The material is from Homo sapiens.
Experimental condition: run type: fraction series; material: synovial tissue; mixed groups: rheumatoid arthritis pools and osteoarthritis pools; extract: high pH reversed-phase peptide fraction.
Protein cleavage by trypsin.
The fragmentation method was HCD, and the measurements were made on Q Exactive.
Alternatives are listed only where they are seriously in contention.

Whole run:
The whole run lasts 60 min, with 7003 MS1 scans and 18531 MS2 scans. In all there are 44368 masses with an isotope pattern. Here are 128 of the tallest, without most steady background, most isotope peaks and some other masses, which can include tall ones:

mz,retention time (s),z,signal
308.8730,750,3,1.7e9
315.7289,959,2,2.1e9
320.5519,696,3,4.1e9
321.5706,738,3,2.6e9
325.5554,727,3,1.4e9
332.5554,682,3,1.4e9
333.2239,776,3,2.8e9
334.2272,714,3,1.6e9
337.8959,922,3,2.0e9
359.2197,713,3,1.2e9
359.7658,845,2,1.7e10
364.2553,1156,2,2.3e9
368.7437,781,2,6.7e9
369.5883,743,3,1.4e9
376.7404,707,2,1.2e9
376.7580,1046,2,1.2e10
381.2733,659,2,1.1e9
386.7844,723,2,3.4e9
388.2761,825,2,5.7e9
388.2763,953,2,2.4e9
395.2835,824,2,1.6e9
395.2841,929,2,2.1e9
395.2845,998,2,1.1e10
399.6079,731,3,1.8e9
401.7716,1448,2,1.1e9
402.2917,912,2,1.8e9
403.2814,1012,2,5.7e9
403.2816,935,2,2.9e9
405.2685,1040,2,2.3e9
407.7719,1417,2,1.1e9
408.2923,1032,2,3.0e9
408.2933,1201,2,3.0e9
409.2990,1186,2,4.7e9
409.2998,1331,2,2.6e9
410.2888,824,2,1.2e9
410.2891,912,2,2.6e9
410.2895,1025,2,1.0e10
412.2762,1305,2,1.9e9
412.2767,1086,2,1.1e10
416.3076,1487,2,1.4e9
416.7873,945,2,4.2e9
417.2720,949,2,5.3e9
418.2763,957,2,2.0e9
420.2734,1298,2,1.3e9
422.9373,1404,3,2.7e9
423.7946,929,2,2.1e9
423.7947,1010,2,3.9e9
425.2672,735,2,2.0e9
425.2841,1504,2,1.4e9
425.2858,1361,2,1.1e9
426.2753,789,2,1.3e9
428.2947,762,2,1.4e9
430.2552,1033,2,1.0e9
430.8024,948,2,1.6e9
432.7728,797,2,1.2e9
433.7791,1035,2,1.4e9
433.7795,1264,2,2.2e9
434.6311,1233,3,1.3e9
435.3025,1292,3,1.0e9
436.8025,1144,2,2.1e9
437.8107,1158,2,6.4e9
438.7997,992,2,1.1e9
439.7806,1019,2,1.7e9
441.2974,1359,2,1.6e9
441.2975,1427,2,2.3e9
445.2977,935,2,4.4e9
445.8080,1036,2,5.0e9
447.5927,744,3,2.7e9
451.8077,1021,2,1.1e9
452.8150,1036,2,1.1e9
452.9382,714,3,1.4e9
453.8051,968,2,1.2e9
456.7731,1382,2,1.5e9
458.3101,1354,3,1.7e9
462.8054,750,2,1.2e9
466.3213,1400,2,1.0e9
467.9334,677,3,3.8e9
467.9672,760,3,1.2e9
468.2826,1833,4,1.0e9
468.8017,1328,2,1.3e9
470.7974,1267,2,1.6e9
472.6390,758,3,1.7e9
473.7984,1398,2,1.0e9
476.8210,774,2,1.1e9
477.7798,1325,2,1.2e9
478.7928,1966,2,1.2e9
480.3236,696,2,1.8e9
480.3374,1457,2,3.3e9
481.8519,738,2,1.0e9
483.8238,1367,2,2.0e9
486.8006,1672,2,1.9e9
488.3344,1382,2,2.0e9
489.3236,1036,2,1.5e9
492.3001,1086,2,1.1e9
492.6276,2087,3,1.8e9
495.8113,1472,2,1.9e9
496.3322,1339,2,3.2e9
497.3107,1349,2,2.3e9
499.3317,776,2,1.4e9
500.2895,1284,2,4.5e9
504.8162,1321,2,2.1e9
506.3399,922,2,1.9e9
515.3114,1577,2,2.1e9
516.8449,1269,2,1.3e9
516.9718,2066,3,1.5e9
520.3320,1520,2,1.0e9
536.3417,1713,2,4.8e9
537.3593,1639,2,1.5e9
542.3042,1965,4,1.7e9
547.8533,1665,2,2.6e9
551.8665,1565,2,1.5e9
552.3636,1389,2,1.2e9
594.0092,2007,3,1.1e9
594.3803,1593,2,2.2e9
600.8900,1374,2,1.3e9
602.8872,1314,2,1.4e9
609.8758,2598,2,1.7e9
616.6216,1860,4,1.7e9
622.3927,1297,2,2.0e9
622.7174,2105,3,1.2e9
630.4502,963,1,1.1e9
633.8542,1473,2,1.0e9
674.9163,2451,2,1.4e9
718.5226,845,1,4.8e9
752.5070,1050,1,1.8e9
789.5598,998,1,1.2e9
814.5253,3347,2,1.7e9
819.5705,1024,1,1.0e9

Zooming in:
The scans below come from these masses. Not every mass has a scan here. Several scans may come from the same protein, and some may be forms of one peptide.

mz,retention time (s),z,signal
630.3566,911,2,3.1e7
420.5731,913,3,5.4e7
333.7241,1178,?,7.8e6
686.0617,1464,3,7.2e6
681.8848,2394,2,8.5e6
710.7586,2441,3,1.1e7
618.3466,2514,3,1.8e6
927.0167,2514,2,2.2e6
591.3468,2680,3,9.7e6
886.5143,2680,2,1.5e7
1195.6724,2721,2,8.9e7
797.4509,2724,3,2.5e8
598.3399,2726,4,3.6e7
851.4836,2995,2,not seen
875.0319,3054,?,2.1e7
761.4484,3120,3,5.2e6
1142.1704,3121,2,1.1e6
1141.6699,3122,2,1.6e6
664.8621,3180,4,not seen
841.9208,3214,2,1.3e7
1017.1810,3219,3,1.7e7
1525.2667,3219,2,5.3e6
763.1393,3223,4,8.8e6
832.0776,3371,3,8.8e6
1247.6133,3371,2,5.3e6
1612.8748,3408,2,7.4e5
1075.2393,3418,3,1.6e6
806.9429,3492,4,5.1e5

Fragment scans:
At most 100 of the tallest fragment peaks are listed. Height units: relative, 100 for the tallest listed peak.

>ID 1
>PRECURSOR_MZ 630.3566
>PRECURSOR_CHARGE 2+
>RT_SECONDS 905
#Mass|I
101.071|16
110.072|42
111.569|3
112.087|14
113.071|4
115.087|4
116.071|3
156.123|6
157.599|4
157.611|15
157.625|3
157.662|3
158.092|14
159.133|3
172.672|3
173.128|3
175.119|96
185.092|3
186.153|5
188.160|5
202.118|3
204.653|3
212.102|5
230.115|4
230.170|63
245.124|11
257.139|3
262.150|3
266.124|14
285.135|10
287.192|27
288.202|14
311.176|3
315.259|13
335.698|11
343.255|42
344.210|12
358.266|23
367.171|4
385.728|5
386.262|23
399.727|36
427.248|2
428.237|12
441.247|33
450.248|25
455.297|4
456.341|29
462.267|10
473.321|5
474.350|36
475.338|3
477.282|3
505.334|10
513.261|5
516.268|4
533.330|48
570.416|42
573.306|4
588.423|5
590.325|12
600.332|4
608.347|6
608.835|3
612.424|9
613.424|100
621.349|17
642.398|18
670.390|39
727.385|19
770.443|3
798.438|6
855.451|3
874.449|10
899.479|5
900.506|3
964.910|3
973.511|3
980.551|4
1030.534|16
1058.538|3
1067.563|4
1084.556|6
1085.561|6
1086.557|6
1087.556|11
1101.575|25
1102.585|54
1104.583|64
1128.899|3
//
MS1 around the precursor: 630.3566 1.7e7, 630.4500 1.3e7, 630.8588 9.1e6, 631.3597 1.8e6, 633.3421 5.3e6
Peak annotations: y1 (175.119) | y2 (262.150) | y4 (462.267) | y5 (590.325) | y6 (727.385) | y7 (874.449) | y8 (973.511) | b1 (287.192) | b2 (386.262) | b3 (533.330) | b4 (670.390) | b4(2+) (335.698) | b5 (798.438) | b5(2+) (399.727) | b6 (899.479) | b6(2+) (450.248) | y1-NH3 (158.092) | y2-NH3 (245.124) | y5-NH3 (573.306) | b6-H2O(2+) (441.247) | b7-H2O (980.551) | a2 (358.266) | a3 (505.334) | p-H2O(2+) (621.349) | QT-CO internal (202.118) | QT-H2O internal (212.102) | QT internal (230.115) | FH-CO internal (257.139) | HQ internal (266.124) | FH internal (285.135) | HQT internal (367.171) | imm. Q (101.071) | imm. H (110.072) | imm. R-NH3 (112.087) | intact tag (230.170)
Possible identities:
  [+229.1629]-GVFHQTVSR (confident)

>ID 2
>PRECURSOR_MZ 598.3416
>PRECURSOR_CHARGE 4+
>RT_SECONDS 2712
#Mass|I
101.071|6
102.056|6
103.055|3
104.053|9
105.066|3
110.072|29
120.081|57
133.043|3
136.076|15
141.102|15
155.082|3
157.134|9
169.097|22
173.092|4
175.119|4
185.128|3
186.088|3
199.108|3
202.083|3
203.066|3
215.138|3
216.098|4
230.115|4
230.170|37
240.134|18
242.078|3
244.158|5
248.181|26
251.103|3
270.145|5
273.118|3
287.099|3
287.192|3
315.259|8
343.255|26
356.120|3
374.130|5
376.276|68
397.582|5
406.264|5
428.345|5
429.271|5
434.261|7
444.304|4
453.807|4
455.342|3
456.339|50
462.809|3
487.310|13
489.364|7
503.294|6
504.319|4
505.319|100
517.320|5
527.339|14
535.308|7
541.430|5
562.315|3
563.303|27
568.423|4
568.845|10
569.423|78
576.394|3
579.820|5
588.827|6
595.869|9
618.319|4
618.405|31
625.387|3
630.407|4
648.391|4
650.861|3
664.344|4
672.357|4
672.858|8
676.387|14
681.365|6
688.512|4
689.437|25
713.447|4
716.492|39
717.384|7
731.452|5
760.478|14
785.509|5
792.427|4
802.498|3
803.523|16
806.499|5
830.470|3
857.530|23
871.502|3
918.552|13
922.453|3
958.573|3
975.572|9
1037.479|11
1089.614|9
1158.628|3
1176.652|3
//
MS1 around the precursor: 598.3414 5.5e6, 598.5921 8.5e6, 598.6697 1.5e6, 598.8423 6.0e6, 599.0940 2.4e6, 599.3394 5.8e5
Peak annotations: y1 (376.276) | y2 (505.319) | y3 (618.405) | y4 (689.437) | y5 (760.478) | y6 (857.530) | y6(2+) (429.271) | y7 (958.573) | b1 (343.255) | b2 (456.339) | b3 (569.423) | b4 (716.492) | b5 (803.523) | b6 (918.552) | b7 (975.572) | b8 (1089.614) | b9 (1176.652) | y2-H2O (487.310) | y2-H2O(2+) (244.158) | y9-NH3(2+) (535.308) | b5-H2O (785.509) | b9-H2O (1158.628) | a1 (315.259) | a2 (428.345) | a3 (541.430) | PA-CO internal (141.102) | AT-H2O internal (155.082) | AI-CO internal (157.134) | PA internal (169.097) | AT internal (173.092) | AI internal (185.128) | QG internal (186.088) | TP internal (199.108) | NS internal (202.083) | SD internal (203.066) | SQ internal (216.098) | GAT internal (230.115) | PAA internal (240.134) | ATP internal (270.145) | SQG internal (273.118) | DGN internal (287.099) | SDGN internal (374.130) | imm. Q (101.071) | imm. E (102.056) | imm. F (120.081) | intact tag (230.170)
Possible identities:
  [+229.1629]-LLLFSDGNSQGATPAAIEK[+229.1629] (confident)
Likely also present: [+229.1629]-VTSLTAC[+57.0215]LVDQSLR [z=3] - y1 (175.119) | y4 (503.294) | b3 (517.320) | y5 (618.319) | b4 (630.407) | b5 (731.452) | y7 (830.470)

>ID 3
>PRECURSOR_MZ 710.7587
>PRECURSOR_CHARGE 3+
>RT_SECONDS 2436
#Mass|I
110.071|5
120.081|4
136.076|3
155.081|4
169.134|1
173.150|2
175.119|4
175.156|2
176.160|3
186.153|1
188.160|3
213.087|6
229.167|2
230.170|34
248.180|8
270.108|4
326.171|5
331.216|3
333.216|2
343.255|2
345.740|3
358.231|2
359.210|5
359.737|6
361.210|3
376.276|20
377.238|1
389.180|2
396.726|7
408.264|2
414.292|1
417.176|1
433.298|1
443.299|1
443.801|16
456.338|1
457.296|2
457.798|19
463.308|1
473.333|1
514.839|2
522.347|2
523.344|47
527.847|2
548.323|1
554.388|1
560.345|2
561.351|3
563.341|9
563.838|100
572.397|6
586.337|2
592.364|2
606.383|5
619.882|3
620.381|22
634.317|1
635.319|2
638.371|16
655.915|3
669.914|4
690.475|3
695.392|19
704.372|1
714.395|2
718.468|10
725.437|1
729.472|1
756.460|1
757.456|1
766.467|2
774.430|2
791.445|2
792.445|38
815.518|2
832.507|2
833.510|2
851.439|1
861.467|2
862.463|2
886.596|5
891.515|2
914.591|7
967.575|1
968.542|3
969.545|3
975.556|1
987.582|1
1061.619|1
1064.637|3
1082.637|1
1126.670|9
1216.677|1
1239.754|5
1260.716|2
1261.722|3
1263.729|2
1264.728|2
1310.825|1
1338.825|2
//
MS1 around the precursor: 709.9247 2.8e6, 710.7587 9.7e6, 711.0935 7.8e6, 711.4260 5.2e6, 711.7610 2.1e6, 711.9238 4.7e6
Peak annotations: y1 (376.276) | y2 (523.344) | y3 (638.371) | y4 (695.392) | y5 (792.445) | y5(2+) (396.726) | y6 (891.515) | y9 (1216.677) | b1 (361.210) | b2 (718.468) | b2(2+) (359.737) | b3 (815.518) | b3(2+) (408.264) | b4 (914.591) | b4(2+) (457.798) | b6 (1126.670) | b6(2+) (563.838) | b7 (1239.754) | b7(2+) (620.381) | b8 (1338.825) | b8(2+) (669.914) | a1 (333.216) | a2 (690.475) | a4 (886.596) | a8 (1310.825) | PG internal (155.081) | PD internal (213.087) | PGN[+0.9840] internal (270.108) | PDL internal (326.171) | PGN[+0.9840]F internal (417.176) | K[+229.1629]PV internal (554.388) | imm. F (120.081) | intact tag (230.170)
Possible identities:
  [+229.1629]-MK[+229.1629]PVPDLVPGN[+0.9840]FK[+229.1629] (confident)

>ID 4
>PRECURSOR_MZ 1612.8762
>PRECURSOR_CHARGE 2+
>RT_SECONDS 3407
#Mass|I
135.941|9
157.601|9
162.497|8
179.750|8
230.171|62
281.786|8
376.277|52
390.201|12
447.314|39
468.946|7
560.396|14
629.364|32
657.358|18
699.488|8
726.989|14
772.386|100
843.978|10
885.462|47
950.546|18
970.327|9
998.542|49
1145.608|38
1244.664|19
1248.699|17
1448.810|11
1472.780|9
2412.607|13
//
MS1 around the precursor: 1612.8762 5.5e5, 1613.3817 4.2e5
Peak annotations: y1 (376.277) | y2 (447.314) | y3 (560.396) | y6 (950.546) | y9 (1248.699) | y11 (1448.810) | b1 (390.201) | b4 (657.358) | b5 (772.386) | b6 (885.462) | b7 (998.542) | b8 (1145.608) | b9 (1244.664) | b11 (1472.780) | a4 (629.364) | intact tag (230.171)
Possible identities:
  [+229.1629]-C[+57.0215]GPIDLLFVLDSSESIGLQNFEIAK[+229.1629] via the M+1 peak (confident)

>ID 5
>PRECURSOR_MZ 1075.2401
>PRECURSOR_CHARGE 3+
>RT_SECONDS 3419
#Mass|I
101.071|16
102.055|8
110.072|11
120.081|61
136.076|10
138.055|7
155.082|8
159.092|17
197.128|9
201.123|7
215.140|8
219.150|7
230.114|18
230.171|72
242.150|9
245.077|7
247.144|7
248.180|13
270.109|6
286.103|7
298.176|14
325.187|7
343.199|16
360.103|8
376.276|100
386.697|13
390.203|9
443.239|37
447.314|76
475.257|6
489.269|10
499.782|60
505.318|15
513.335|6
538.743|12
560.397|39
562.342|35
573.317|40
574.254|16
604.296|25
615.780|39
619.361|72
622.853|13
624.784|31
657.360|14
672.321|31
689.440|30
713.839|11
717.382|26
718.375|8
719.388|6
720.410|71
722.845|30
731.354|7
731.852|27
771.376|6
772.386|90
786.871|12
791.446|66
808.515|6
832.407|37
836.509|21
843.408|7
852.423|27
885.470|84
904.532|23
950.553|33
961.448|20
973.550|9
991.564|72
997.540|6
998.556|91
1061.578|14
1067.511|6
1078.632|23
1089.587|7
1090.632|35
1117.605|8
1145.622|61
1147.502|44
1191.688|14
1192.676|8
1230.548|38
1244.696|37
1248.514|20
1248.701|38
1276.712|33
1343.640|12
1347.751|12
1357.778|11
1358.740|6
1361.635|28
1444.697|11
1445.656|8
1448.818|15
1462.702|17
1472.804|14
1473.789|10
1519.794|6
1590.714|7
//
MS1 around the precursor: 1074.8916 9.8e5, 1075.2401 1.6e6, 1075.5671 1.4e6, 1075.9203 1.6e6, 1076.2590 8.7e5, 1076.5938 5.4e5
Peak annotations: y1 (376.276) | y2 (447.314) | y3 (560.397) | y4 (689.440) | y5 (836.509) | y6 (950.553) | y8 (1191.688) | b1 (390.203) | b4 (657.360) | b5 (772.386) | b6 (885.470) | b7 (998.556) | b8 (1145.622) | b9 (1244.696) | b10 (1357.778) | b11 (1472.804) | y7-NH3 (1061.578) | FVLD internal (475.257) | DLLF internal (489.269) | imm. Q (101.071) | imm. E (102.055) | imm. F (120.081) | intact tag (230.171)
Possible identities:
  [+229.1629]-C[+57.0215]GPIDLLFVLDSSESIGLQNFEIAK[+229.1629] (probable)

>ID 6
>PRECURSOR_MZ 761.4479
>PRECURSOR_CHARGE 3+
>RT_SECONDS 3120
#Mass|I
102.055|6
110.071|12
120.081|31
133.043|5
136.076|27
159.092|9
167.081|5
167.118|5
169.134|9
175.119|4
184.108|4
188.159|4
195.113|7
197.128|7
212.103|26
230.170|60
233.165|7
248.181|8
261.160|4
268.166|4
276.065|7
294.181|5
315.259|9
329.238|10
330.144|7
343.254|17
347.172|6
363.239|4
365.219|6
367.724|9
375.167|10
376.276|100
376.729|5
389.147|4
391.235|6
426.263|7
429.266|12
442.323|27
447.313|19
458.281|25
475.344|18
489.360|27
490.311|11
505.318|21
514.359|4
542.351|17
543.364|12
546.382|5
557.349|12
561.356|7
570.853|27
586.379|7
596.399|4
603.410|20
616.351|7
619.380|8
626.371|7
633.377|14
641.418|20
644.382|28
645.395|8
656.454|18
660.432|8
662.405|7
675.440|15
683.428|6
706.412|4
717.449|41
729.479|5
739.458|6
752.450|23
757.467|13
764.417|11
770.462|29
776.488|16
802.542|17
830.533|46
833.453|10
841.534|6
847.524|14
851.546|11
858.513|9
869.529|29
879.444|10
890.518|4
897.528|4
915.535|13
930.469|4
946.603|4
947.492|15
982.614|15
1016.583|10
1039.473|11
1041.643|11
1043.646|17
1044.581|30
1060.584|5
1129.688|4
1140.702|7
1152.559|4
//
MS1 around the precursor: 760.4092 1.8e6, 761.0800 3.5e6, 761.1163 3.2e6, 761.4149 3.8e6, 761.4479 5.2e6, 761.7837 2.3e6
Peak annotations: y1 (376.276) | y2 (489.360) | y3 (675.440) | y4 (776.488) | y5 (847.524) | y7 (1043.646) | y8 (1140.702) | y8(2+) (570.853) | y9(2+) (619.380) | b1 (343.254) | b2 (458.281) | b3 (557.349) | b4 (644.382) | b5 (757.467) | b6 (858.513) | b7 (915.535) | b8 (1044.581) | b4-H2O (626.371) | b5-H2O (739.458) | b7-H2O (897.528) | a1 (315.259) | a8 (1016.583) | PVA internal (268.166) | PPV internal (294.181) | PPVA internal (365.219) | PPPV internal (391.235) | imm. E (102.055) | imm. W (159.092) | intact tag (230.170)
Possible identities:
  [+229.1629]-LDVSITGEPPPVATWLK[+229.1629] via the M+1 peak (confident)

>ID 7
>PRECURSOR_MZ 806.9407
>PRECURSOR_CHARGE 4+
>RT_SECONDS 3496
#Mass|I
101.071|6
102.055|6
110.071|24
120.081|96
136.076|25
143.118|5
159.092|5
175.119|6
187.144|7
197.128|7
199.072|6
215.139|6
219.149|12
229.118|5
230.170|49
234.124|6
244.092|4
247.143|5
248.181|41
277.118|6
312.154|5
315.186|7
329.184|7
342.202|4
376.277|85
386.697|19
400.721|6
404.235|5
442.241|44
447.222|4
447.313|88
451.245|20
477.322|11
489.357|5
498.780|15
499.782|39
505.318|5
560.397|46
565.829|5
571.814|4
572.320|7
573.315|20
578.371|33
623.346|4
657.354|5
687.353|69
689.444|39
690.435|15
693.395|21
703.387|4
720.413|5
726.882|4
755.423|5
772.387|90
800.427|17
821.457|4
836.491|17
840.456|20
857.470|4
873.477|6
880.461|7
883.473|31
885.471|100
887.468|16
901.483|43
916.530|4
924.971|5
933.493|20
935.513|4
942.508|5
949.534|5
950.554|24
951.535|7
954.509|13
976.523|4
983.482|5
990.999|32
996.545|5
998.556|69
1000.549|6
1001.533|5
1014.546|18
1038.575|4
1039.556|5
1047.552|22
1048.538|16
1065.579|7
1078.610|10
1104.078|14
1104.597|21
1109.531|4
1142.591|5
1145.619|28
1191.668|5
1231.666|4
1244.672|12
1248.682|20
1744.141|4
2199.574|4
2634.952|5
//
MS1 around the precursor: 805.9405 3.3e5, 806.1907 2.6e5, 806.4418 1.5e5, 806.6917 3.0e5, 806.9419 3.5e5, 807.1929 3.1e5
Peak annotations: y1 (376.277) | y2 (447.313) | y3 (560.397) | y4 (689.444) | y6 (950.554) | y7 (1078.610) | b2 (447.222) | b4 (657.354) | b5 (772.387) | b6 (885.471) | b7 (998.556) | b8 (1145.619) | y18-H2O(2+) (1104.597) | a6 (857.470) | FV-CO internal (219.149) | ID internal (229.118) | FV internal (247.143) | FE internal (277.118) | IDL internal (342.202) | imm. Q (101.071) | imm. E (102.055) | imm. F (120.081) | intact tag (230.170)
Possible identities:
  [+229.1629]-C[+57.0215]GPIDLLFVLDSSESIGLQNFEIAK[+229.1629] via the M+1 peak (confident)

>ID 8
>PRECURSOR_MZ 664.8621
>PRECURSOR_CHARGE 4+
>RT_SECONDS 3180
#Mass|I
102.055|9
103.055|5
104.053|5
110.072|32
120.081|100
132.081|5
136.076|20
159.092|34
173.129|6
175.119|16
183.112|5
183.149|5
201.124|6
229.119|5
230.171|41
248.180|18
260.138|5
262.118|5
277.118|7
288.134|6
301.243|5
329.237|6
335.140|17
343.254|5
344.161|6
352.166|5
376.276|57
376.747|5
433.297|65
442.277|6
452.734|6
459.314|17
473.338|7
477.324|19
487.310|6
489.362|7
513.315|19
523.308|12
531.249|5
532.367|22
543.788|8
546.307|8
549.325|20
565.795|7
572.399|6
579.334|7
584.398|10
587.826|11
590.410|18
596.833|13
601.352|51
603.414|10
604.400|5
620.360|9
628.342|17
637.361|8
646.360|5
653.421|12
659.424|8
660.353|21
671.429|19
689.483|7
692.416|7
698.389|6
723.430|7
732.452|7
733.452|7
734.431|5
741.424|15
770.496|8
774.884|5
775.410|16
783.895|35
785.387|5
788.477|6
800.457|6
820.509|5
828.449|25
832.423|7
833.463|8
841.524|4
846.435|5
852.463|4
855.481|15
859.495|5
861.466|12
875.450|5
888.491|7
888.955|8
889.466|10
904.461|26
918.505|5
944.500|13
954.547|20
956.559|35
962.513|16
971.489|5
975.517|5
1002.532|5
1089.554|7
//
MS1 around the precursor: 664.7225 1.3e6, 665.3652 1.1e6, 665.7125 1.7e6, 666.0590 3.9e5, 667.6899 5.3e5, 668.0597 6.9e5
Peak annotations: y1 (376.276) | y2 (433.297) | y3 (532.367) | y5 (732.452) | b1 (329.237) | b3 (579.334) | b4 (692.416) | b5 (855.481) | b6 (954.547) | b7(2+) (546.307) | b8(2+) (596.833) | b9(2+) (646.360) | b11(2+) (783.895) | b12(2+) (832.423) | b13(2+) (888.955) | b14(2+) (962.513) | b8-H2O(2+) (587.826) | b9-H2O(2+) (637.361) | b11-H2O(2+) (774.884) | a1 (301.243) | p-NH3(4+) (660.353) | imm. E (102.055) | imm. H (110.072) | imm. F (120.081) | imm. Y (136.076) | intact tag (230.171) | y5 isotope (733.452)
Possible identities:
  [+229.1629]-VYSIYVHTVC[+57.0215]DPLFEAVGK[+229.1629] via the M+1 peak (confident)

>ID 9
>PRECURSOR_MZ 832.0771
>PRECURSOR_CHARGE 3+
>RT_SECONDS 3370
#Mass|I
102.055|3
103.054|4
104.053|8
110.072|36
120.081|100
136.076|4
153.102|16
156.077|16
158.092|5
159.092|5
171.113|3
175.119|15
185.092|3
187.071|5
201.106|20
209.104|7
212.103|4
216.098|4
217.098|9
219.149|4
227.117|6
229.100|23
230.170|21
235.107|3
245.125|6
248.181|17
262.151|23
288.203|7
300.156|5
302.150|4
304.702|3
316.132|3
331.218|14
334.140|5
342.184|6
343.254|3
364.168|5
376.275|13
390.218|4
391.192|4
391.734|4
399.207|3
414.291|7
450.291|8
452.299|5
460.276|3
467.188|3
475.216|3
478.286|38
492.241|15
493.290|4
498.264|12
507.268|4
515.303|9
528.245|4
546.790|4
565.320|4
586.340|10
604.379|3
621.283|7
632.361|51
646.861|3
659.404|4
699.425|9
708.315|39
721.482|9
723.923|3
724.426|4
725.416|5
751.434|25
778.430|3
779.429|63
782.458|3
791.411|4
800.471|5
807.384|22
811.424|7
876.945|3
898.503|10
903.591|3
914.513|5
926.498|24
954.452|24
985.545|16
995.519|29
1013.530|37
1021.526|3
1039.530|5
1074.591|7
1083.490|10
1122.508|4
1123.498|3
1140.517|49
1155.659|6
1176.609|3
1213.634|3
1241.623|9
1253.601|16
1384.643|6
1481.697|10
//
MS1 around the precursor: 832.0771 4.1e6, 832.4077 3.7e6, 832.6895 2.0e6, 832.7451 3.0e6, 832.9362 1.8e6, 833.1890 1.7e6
Peak annotations: y1 (175.119) | y2 (262.151) | y3 (391.192) | y4 (492.241) | y5 (621.283) | y6 (708.315) | y7 (807.384) | y8 (954.452) | y9 (1083.490) | y10 (1140.517) | y11 (1253.601) | y12 (1384.643) | y13 (1481.697) | b1 (331.218) | b2 (478.286) | b4 (632.361) | b5 (779.429) | b6 (926.498) | b7 (1013.530) | b9 (1241.623) | y1-NH3 (158.092) | y2-NH3 (245.125) | y4-NH3 (475.216) | y10-H2O (1122.508) | y10-NH3 (1123.498) | b2-H2O (460.276) | b7-H2O (995.519) | a2 (450.291) | a5 (751.434) | a6 (898.503) | a9 (1213.634) | LG internal (171.113) | SP internal (185.092) | GE internal (187.071) | PM-CO internal (201.106) | FS-H2O internal (217.098) | PM internal (229.100) | FS internal (235.107) | LGE internal (300.156) | FPG internal (302.150) | SPM internal (316.132) | GEF internal (334.140) | PML internal (342.184) | PMLG internal (399.207) | PMLGE internal (528.245) | imm. E (102.055) | imm. M (104.053) | imm. F (120.081) | intact tag (230.170)
Possible identities:
  [+229.1629]-TFPGFFSPMLGEFVSETESR (confident)

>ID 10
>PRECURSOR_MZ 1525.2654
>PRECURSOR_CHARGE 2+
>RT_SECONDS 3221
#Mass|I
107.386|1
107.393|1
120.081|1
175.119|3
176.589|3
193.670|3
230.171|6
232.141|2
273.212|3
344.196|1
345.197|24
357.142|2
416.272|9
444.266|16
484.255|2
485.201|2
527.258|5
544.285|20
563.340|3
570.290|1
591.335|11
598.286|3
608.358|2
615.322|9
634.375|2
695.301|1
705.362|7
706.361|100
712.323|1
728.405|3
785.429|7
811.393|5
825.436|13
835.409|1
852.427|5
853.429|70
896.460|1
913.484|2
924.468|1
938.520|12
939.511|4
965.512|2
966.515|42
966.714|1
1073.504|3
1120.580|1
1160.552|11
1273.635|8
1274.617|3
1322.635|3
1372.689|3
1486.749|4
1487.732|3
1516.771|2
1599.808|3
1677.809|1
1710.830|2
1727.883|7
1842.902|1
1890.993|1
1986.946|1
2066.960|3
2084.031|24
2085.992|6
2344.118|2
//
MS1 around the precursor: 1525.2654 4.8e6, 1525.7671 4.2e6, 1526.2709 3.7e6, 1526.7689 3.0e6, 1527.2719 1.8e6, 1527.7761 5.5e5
Peak annotations: y1 (175.119) | y2 (232.141) | y5 (544.285) | y6 (615.322) | y7 (728.405) | y8 (785.429) | y9 (913.484) | y10 (1073.504) | y11 (1160.552) | y12 (1273.635) | y13 (1372.689) | y14 (1486.749) | y15 (1599.808) | y16 (1727.883) | y17 (1842.902) | y19 (1986.946) | y20 (2084.031) | b1 (345.197) | b2 (444.266) | b3 (591.335) | b4 (706.361) | b5 (853.429) | b6 (966.515) | b8 (1120.580) | b10 (1322.635) | b13 (1677.809) | y5-NH3 (527.258) | y6-NH3 (598.286) | y9-NH3 (896.460) | b5-H2O (835.409) | a2 (416.272) | a3 (563.340) | a5 (825.436) | a6 (938.520) | p-NH3(2+) (1516.771) | PGSD internal (357.142) | PGSDQ internal (485.201) | imm. F (120.081) | intact tag (230.171)
Possible identities:
  [+229.1629]-DVFDFIPGSDQLNVISC[+57.0215]QGLAPSQGR (confident)

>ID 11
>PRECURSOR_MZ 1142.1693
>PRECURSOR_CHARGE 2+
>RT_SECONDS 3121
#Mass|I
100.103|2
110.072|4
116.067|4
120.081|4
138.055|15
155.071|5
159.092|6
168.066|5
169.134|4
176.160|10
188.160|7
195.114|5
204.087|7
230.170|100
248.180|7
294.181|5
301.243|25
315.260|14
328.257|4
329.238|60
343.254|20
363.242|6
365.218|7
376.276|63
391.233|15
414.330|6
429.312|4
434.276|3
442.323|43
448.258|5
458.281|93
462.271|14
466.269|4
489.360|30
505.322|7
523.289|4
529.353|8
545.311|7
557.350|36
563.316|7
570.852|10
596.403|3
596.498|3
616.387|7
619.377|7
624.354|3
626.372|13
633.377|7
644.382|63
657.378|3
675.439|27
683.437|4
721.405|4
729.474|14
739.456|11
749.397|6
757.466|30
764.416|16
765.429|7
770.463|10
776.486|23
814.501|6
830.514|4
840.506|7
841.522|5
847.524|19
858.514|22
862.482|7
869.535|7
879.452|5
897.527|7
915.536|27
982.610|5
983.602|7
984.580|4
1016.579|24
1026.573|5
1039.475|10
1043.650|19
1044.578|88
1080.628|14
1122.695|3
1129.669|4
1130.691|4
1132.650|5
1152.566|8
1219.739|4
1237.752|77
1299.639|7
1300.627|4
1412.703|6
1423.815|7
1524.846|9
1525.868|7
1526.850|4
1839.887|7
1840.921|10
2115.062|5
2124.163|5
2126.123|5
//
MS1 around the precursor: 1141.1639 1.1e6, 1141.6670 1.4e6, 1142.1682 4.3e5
Peak annotations: y1 (376.276) | y2 (489.360) | y3 (675.439) | y4 (776.486) | y5 (847.524) | y7 (1043.650) | y8(2+) (570.852) | y9 (1237.752) | y9(2+) (619.377) | y11 (1423.815) | b1 (343.254) | b2 (458.281) | b3 (557.350) | b4 (644.382) | b5 (757.466) | b6 (858.514) | b7 (915.536) | b8 (1044.578) | y8-H2O (1122.695) | y9-H2O (1219.739) | b4-H2O (626.372) | b5-H2O (739.456) | b6-H2O (840.506) | b7-H2O (897.527) | b8-H2O (1026.573) | a1 (315.260) | a3 (529.353) | a4 (616.387) | a5 (729.474) | a6 (830.514) | a8 (1016.579) | p-NH3(2+) (1132.650) | PP internal (195.114) | PPV internal (294.181) | PPVA internal (365.218) | PPPV internal (391.233) | PPPVA internal (462.271) | PPVAT internal (466.269) | PPPVAT internal (563.316) | imm. W (159.092) | intact tag (230.170)
Possible identities:
  [+229.1629]-LDVSITGEPPPVATWLK[+229.1629] via the M+2 peak (confident)

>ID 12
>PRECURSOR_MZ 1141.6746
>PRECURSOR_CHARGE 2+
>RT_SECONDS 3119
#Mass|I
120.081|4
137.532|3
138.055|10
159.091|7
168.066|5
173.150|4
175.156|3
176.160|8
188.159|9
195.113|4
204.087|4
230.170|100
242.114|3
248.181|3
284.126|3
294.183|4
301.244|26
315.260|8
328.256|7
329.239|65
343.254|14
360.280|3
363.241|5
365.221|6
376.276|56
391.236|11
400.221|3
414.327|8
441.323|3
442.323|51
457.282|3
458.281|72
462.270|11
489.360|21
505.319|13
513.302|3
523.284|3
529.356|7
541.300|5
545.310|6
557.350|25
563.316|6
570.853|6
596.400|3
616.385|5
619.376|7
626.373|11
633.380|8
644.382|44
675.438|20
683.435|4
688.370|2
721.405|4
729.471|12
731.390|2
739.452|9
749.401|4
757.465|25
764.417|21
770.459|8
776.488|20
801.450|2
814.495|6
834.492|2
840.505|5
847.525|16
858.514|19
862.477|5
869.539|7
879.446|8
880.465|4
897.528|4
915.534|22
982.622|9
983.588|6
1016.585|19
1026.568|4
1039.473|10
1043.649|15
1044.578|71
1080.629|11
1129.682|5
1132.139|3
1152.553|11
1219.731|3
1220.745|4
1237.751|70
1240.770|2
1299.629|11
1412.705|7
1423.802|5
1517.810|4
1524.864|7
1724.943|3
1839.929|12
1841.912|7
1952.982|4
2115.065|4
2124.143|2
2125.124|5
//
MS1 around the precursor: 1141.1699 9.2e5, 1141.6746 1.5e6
Peak annotations: y1 (376.276) | y2 (489.360) | y3 (675.438) | y4 (776.488) | y5 (847.525) | y7 (1043.649) | y8(2+) (570.853) | y9 (1237.751) | y9(2+) (619.376) | y12 (1524.864) | b1 (343.254) | b2 (458.281) | b3 (557.350) | b4 (644.382) | b5 (757.465) | b6 (858.514) | b7 (915.534) | b8 (1044.578) | y9-H2O (1219.731) | b4-H2O (626.373) | b5-H2O (739.452) | b6-H2O (840.505) | b7-H2O (897.528) | b8-H2O (1026.568) | a1 (315.260) | a3 (529.356) | a4 (616.385) | a5 (729.471) | a8 (1016.585) | PP internal (195.113) | GEP internal (284.126) | PPV internal (294.183) | PPVA internal (365.221) | PPPV internal (391.236) | PPPVA internal (462.270) | PPPVAT internal (563.316) | imm. W (159.091) | intact tag (230.170)
Possible identities:
  [+229.1629]-LDVSITGEPPPVATWLK[+229.1629] via the M+1 peak (probable)

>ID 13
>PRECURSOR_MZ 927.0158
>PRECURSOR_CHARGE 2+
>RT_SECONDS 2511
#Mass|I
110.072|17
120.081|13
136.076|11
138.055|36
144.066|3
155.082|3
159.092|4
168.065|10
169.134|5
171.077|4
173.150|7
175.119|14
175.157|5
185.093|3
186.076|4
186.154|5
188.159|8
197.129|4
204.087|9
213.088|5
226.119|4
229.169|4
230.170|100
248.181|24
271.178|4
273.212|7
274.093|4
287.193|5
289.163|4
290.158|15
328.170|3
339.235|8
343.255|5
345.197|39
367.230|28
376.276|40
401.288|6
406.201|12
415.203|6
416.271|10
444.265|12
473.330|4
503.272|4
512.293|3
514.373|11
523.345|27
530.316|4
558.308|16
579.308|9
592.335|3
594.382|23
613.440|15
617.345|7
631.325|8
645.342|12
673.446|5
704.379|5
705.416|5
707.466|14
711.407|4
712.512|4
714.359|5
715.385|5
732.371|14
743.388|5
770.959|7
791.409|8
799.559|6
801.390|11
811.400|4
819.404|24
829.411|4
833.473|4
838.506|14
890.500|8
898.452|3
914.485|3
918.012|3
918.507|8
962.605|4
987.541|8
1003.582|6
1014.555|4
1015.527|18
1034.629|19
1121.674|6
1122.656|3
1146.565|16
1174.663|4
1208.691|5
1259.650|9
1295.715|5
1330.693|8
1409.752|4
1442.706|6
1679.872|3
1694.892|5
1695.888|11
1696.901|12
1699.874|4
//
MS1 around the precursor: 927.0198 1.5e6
Peak annotations: y1 (376.276) | y2 (523.345) | y3 (594.382) | y4 (707.466) | y5 (838.506) | y7 (1034.629) | y9 (1208.691) | y10 (1295.715) | b1 (345.197) | b2 (444.265) | b3 (558.308) | b4 (645.342) | b5 (732.371) | b6 (819.404) | b8 (1015.527) | b9 (1146.565) | b10 (1259.650) | b11 (1330.693) | b5-H2O (714.359) | b6-H2O (801.390) | b7-H2O (898.452) | a2 (416.271) | a3 (530.316) | a4 (617.345) | a5 (704.379) | a6 (791.409) | p-H2O(2+) (918.012) | p-NH3(2+) (918.507) | PVM internal (328.170) | SPVM internal (415.203) | PVMLA internal (512.293) | imm. F (120.081) | intact tag (230.170)
Possible identities:
  [+229.1629]-DVNSSSPVMLAFK[+229.1629] (confident)

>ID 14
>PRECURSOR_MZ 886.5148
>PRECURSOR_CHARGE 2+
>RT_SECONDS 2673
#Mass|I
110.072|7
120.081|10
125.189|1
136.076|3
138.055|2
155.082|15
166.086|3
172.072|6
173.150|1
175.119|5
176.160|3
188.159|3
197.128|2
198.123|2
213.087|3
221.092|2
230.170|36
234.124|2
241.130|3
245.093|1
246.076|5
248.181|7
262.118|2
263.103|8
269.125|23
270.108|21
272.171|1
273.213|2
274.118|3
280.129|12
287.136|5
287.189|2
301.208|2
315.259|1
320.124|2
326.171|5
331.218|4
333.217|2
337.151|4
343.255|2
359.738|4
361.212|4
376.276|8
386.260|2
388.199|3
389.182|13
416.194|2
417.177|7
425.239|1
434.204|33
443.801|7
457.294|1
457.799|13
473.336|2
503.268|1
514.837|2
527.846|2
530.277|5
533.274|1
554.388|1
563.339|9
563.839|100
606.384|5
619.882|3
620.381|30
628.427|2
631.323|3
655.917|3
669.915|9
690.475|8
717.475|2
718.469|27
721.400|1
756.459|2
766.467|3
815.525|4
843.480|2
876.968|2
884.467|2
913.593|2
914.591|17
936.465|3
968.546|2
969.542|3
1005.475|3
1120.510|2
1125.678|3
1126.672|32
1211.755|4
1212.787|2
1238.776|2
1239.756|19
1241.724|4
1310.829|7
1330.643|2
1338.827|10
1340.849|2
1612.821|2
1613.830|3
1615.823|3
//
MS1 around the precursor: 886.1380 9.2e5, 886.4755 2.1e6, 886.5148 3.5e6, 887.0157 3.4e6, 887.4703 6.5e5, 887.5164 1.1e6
Against scan 3, the neutral mass is about 358.24 Da lighter. The peaks in common include that scan's b3, b4, b6, b6(2+), b7, b7(2+), b8 and b8(2+). Moved by the same mass: scan 3's y3 to 280.129 (y2 here), y4 to 337.151 (y3 here), y5 to 434.204 (y4 here), y6 to 533.274 (y5 here).
Peak annotations: y1 (166.086) | y2 (280.129) | y3 (337.151) | y4 (434.204) | y5 (533.274) | b1 (361.212) | b2 (718.469) | b3 (815.525) | b4 (914.591) | b6 (1126.672) | b6(2+) (563.839) | b7 (1239.756) | b7(2+) (620.381) | b8 (1338.827) | b8(2+) (669.915) | y2-H2O (262.118) | y2-NH3 (263.103) | y3-NH3 (320.124) | y4-H2O (416.194) | y4-NH3 (417.177) | a1 (333.217) | a2 (690.475) | a7 (1211.755) | a8 (1310.829) | PG internal (155.082) | GN internal (172.072) | PV internal (197.128) | PD internal (213.087) | PGN internal (269.125) | PDL internal (326.171) | VPDL internal (425.239) | K[+229.1629]PV internal (554.388) | imm. F (120.081) | intact tag (230.170)
Possible identities:
  [+229.1629]-MK[+229.1629]PVPDLVPGNF (confident)

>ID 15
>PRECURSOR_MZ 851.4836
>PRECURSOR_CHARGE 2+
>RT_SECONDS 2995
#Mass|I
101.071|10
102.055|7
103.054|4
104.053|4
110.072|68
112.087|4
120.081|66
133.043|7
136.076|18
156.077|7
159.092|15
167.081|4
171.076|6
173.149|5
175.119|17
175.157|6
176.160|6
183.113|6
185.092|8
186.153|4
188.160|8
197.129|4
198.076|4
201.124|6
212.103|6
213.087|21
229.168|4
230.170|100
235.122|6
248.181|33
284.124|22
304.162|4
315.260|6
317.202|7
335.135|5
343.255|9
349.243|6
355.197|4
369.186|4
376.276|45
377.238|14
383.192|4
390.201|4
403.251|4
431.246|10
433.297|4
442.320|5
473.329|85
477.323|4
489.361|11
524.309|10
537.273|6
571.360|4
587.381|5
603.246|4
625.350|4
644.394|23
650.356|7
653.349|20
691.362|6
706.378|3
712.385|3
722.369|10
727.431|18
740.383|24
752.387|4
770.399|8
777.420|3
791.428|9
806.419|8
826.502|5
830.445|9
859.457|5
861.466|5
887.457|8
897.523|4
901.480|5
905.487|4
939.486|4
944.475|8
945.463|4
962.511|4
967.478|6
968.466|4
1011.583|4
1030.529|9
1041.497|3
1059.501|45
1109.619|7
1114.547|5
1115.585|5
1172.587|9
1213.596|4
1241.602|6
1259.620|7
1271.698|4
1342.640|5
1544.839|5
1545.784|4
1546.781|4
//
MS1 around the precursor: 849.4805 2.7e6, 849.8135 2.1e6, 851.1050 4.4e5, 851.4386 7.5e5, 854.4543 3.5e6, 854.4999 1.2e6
Peak annotations: y1 (376.276) | y2 (489.361) | b1 (317.202) | b2 (431.246) | b4 (691.362) | b6 (967.478) | b7 (1114.547) | a2 (403.251) | imm. E (102.055) | imm. F (120.081) | imm. Y (136.076) | intact tag (230.170)
Possible identities:
  [+229.1629]-SNPYFEFVLK[+229.1629] (confident)

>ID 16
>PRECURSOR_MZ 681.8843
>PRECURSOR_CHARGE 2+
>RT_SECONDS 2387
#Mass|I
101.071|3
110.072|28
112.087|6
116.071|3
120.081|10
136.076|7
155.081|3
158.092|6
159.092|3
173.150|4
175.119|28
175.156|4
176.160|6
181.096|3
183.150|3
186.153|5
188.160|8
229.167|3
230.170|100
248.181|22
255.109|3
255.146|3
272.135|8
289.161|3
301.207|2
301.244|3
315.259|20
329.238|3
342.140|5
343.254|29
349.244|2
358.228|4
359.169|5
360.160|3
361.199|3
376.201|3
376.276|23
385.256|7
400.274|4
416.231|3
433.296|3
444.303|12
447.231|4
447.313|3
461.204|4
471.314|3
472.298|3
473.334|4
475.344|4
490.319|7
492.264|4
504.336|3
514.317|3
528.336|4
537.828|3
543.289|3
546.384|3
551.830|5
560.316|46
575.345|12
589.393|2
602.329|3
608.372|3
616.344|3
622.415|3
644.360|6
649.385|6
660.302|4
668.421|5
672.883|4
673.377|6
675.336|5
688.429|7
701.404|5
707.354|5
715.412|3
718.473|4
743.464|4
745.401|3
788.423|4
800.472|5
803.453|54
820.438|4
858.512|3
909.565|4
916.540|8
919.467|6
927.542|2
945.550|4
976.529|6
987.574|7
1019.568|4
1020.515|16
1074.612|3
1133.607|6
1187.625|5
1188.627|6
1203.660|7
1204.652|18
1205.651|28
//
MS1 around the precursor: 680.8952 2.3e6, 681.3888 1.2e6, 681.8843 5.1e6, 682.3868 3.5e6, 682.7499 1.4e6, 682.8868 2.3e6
Peak annotations: y1 (175.119) | y2 (289.161) | y4 (447.231) | y5 (560.316) | y6 (675.336) | y7 (788.423) | y8 (919.467) | y9 (1020.515) | b1 (343.254) | b2 (444.303) | b3 (575.345) | b4 (688.429) | b5 (803.453) | b6 (916.540) | b7 (987.574) | b8 (1074.612) | y1-NH3 (158.092) | y2-NH3 (272.135) | y3-NH3 (359.169) | y5-NH3 (543.289) | a1 (315.259) | p-H2O(2+) (672.883) | p-NH3(2+) (673.377) | MLD internal (360.160) | TMLD internal (461.204) | imm. R-NH3 (112.087) | intact tag (230.170)
Possible identities:
  [+229.1629]-LTMLDIASNR (confident)

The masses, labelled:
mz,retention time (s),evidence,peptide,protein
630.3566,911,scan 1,[+229.1629]-GVFHQTVSR,COL6A1
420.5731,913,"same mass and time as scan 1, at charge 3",[+229.1629]-GVFHQTVSR,COL6A1
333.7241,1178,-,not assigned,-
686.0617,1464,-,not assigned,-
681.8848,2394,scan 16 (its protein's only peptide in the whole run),[+229.1629]-LTMLDIASNR,PPP1R7 (rests on one peptide)
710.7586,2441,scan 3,[+229.1629]-MK[+229.1629]PVPDLVPGN[+0.9840]FK[+229.1629],FGA
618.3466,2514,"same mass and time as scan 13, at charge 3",[+229.1629]-DVNSSSPVMLAFK[+229.1629],TSNAX
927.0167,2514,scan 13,[+229.1629]-DVNSSSPVMLAFK[+229.1629],TSNAX
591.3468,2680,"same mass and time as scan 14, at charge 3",[+229.1629]-MK[+229.1629]PVPDLVPGNF,FGA
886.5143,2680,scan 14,[+229.1629]-MK[+229.1629]PVPDLVPGNF,FGA
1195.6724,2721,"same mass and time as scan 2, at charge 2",[+229.1629]-LLLFSDGNSQGATPAAIEK[+229.1629],COL6A1
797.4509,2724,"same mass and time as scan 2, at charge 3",[+229.1629]-LLLFSDGNSQGATPAAIEK[+229.1629],COL6A1
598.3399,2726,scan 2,[+229.1629]-LLLFSDGNSQGATPAAIEK[+229.1629],COL6A1
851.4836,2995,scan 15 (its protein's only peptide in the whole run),[+229.1629]-SNPYFEFVLK[+229.1629],NUP133 (rests on one peptide)
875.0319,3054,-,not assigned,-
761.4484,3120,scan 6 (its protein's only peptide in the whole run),[+229.1629]-LDVSITGEPPPVATWLK[+229.1629] via the M+1 peak,MYBPC2 (rests on one peptide)
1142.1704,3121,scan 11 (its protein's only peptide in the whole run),[+229.1629]-LDVSITGEPPPVATWLK[+229.1629] via the M+2 peak,MYBPC2 (rests on one peptide)
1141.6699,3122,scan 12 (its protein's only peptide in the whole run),[+229.1629]-LDVSITGEPPPVATWLK[+229.1629] via the M+1 peak,MYBPC2 (rests on one peptide)
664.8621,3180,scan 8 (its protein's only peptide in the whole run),[+229.1629]-VYSIYVHTVC[+57.0215]DPLFEAVGK[+229.1629] via the M+1 peak,CAV1 (rests on one peptide)
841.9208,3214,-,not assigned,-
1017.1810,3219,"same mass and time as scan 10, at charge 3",[+229.1629]-DVFDFIPGSDQLNVISC[+57.0215]QGLAPSQGR,COL6A1
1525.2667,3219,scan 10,[+229.1629]-DVFDFIPGSDQLNVISC[+57.0215]QGLAPSQGR,COL6A1
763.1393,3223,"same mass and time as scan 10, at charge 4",[+229.1629]-DVFDFIPGSDQLNVISC[+57.0215]QGLAPSQGR,COL6A1
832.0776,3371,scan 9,[+229.1629]-TFPGFFSPMLGEFVSETESR,FGA
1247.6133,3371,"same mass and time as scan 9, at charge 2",[+229.1629]-TFPGFFSPMLGEFVSETESR,FGA
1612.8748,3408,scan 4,[+229.1629]-C[+57.0215]GPIDLLFVLDSSESIGLQNFEIAK[+229.1629] via the M+1 peak,COL6A1
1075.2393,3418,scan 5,[+229.1629]-C[+57.0215]GPIDLLFVLDSSESIGLQNFEIAK[+229.1629],COL6A1
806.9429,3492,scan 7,[+229.1629]-C[+57.0215]GPIDLLFVLDSSESIGLQNFEIAK[+229.1629] via the M+1 peak,COL6A1

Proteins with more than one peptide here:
- Scans 1, 2, 4, 5, 7 and 10: 4 peptides of Collagen alpha-1(VI) chain (COL6A1, P12109). These scans cover residues 611-635, 758-783, 939-957 and 1015-1023 of its 1028 residues.
- Scans 3, 9 and 14: 3 peptides of Fibrinogen alpha chain (FGA, P02671). These scans cover residues 226-238 and 528-547 of its 866 residues.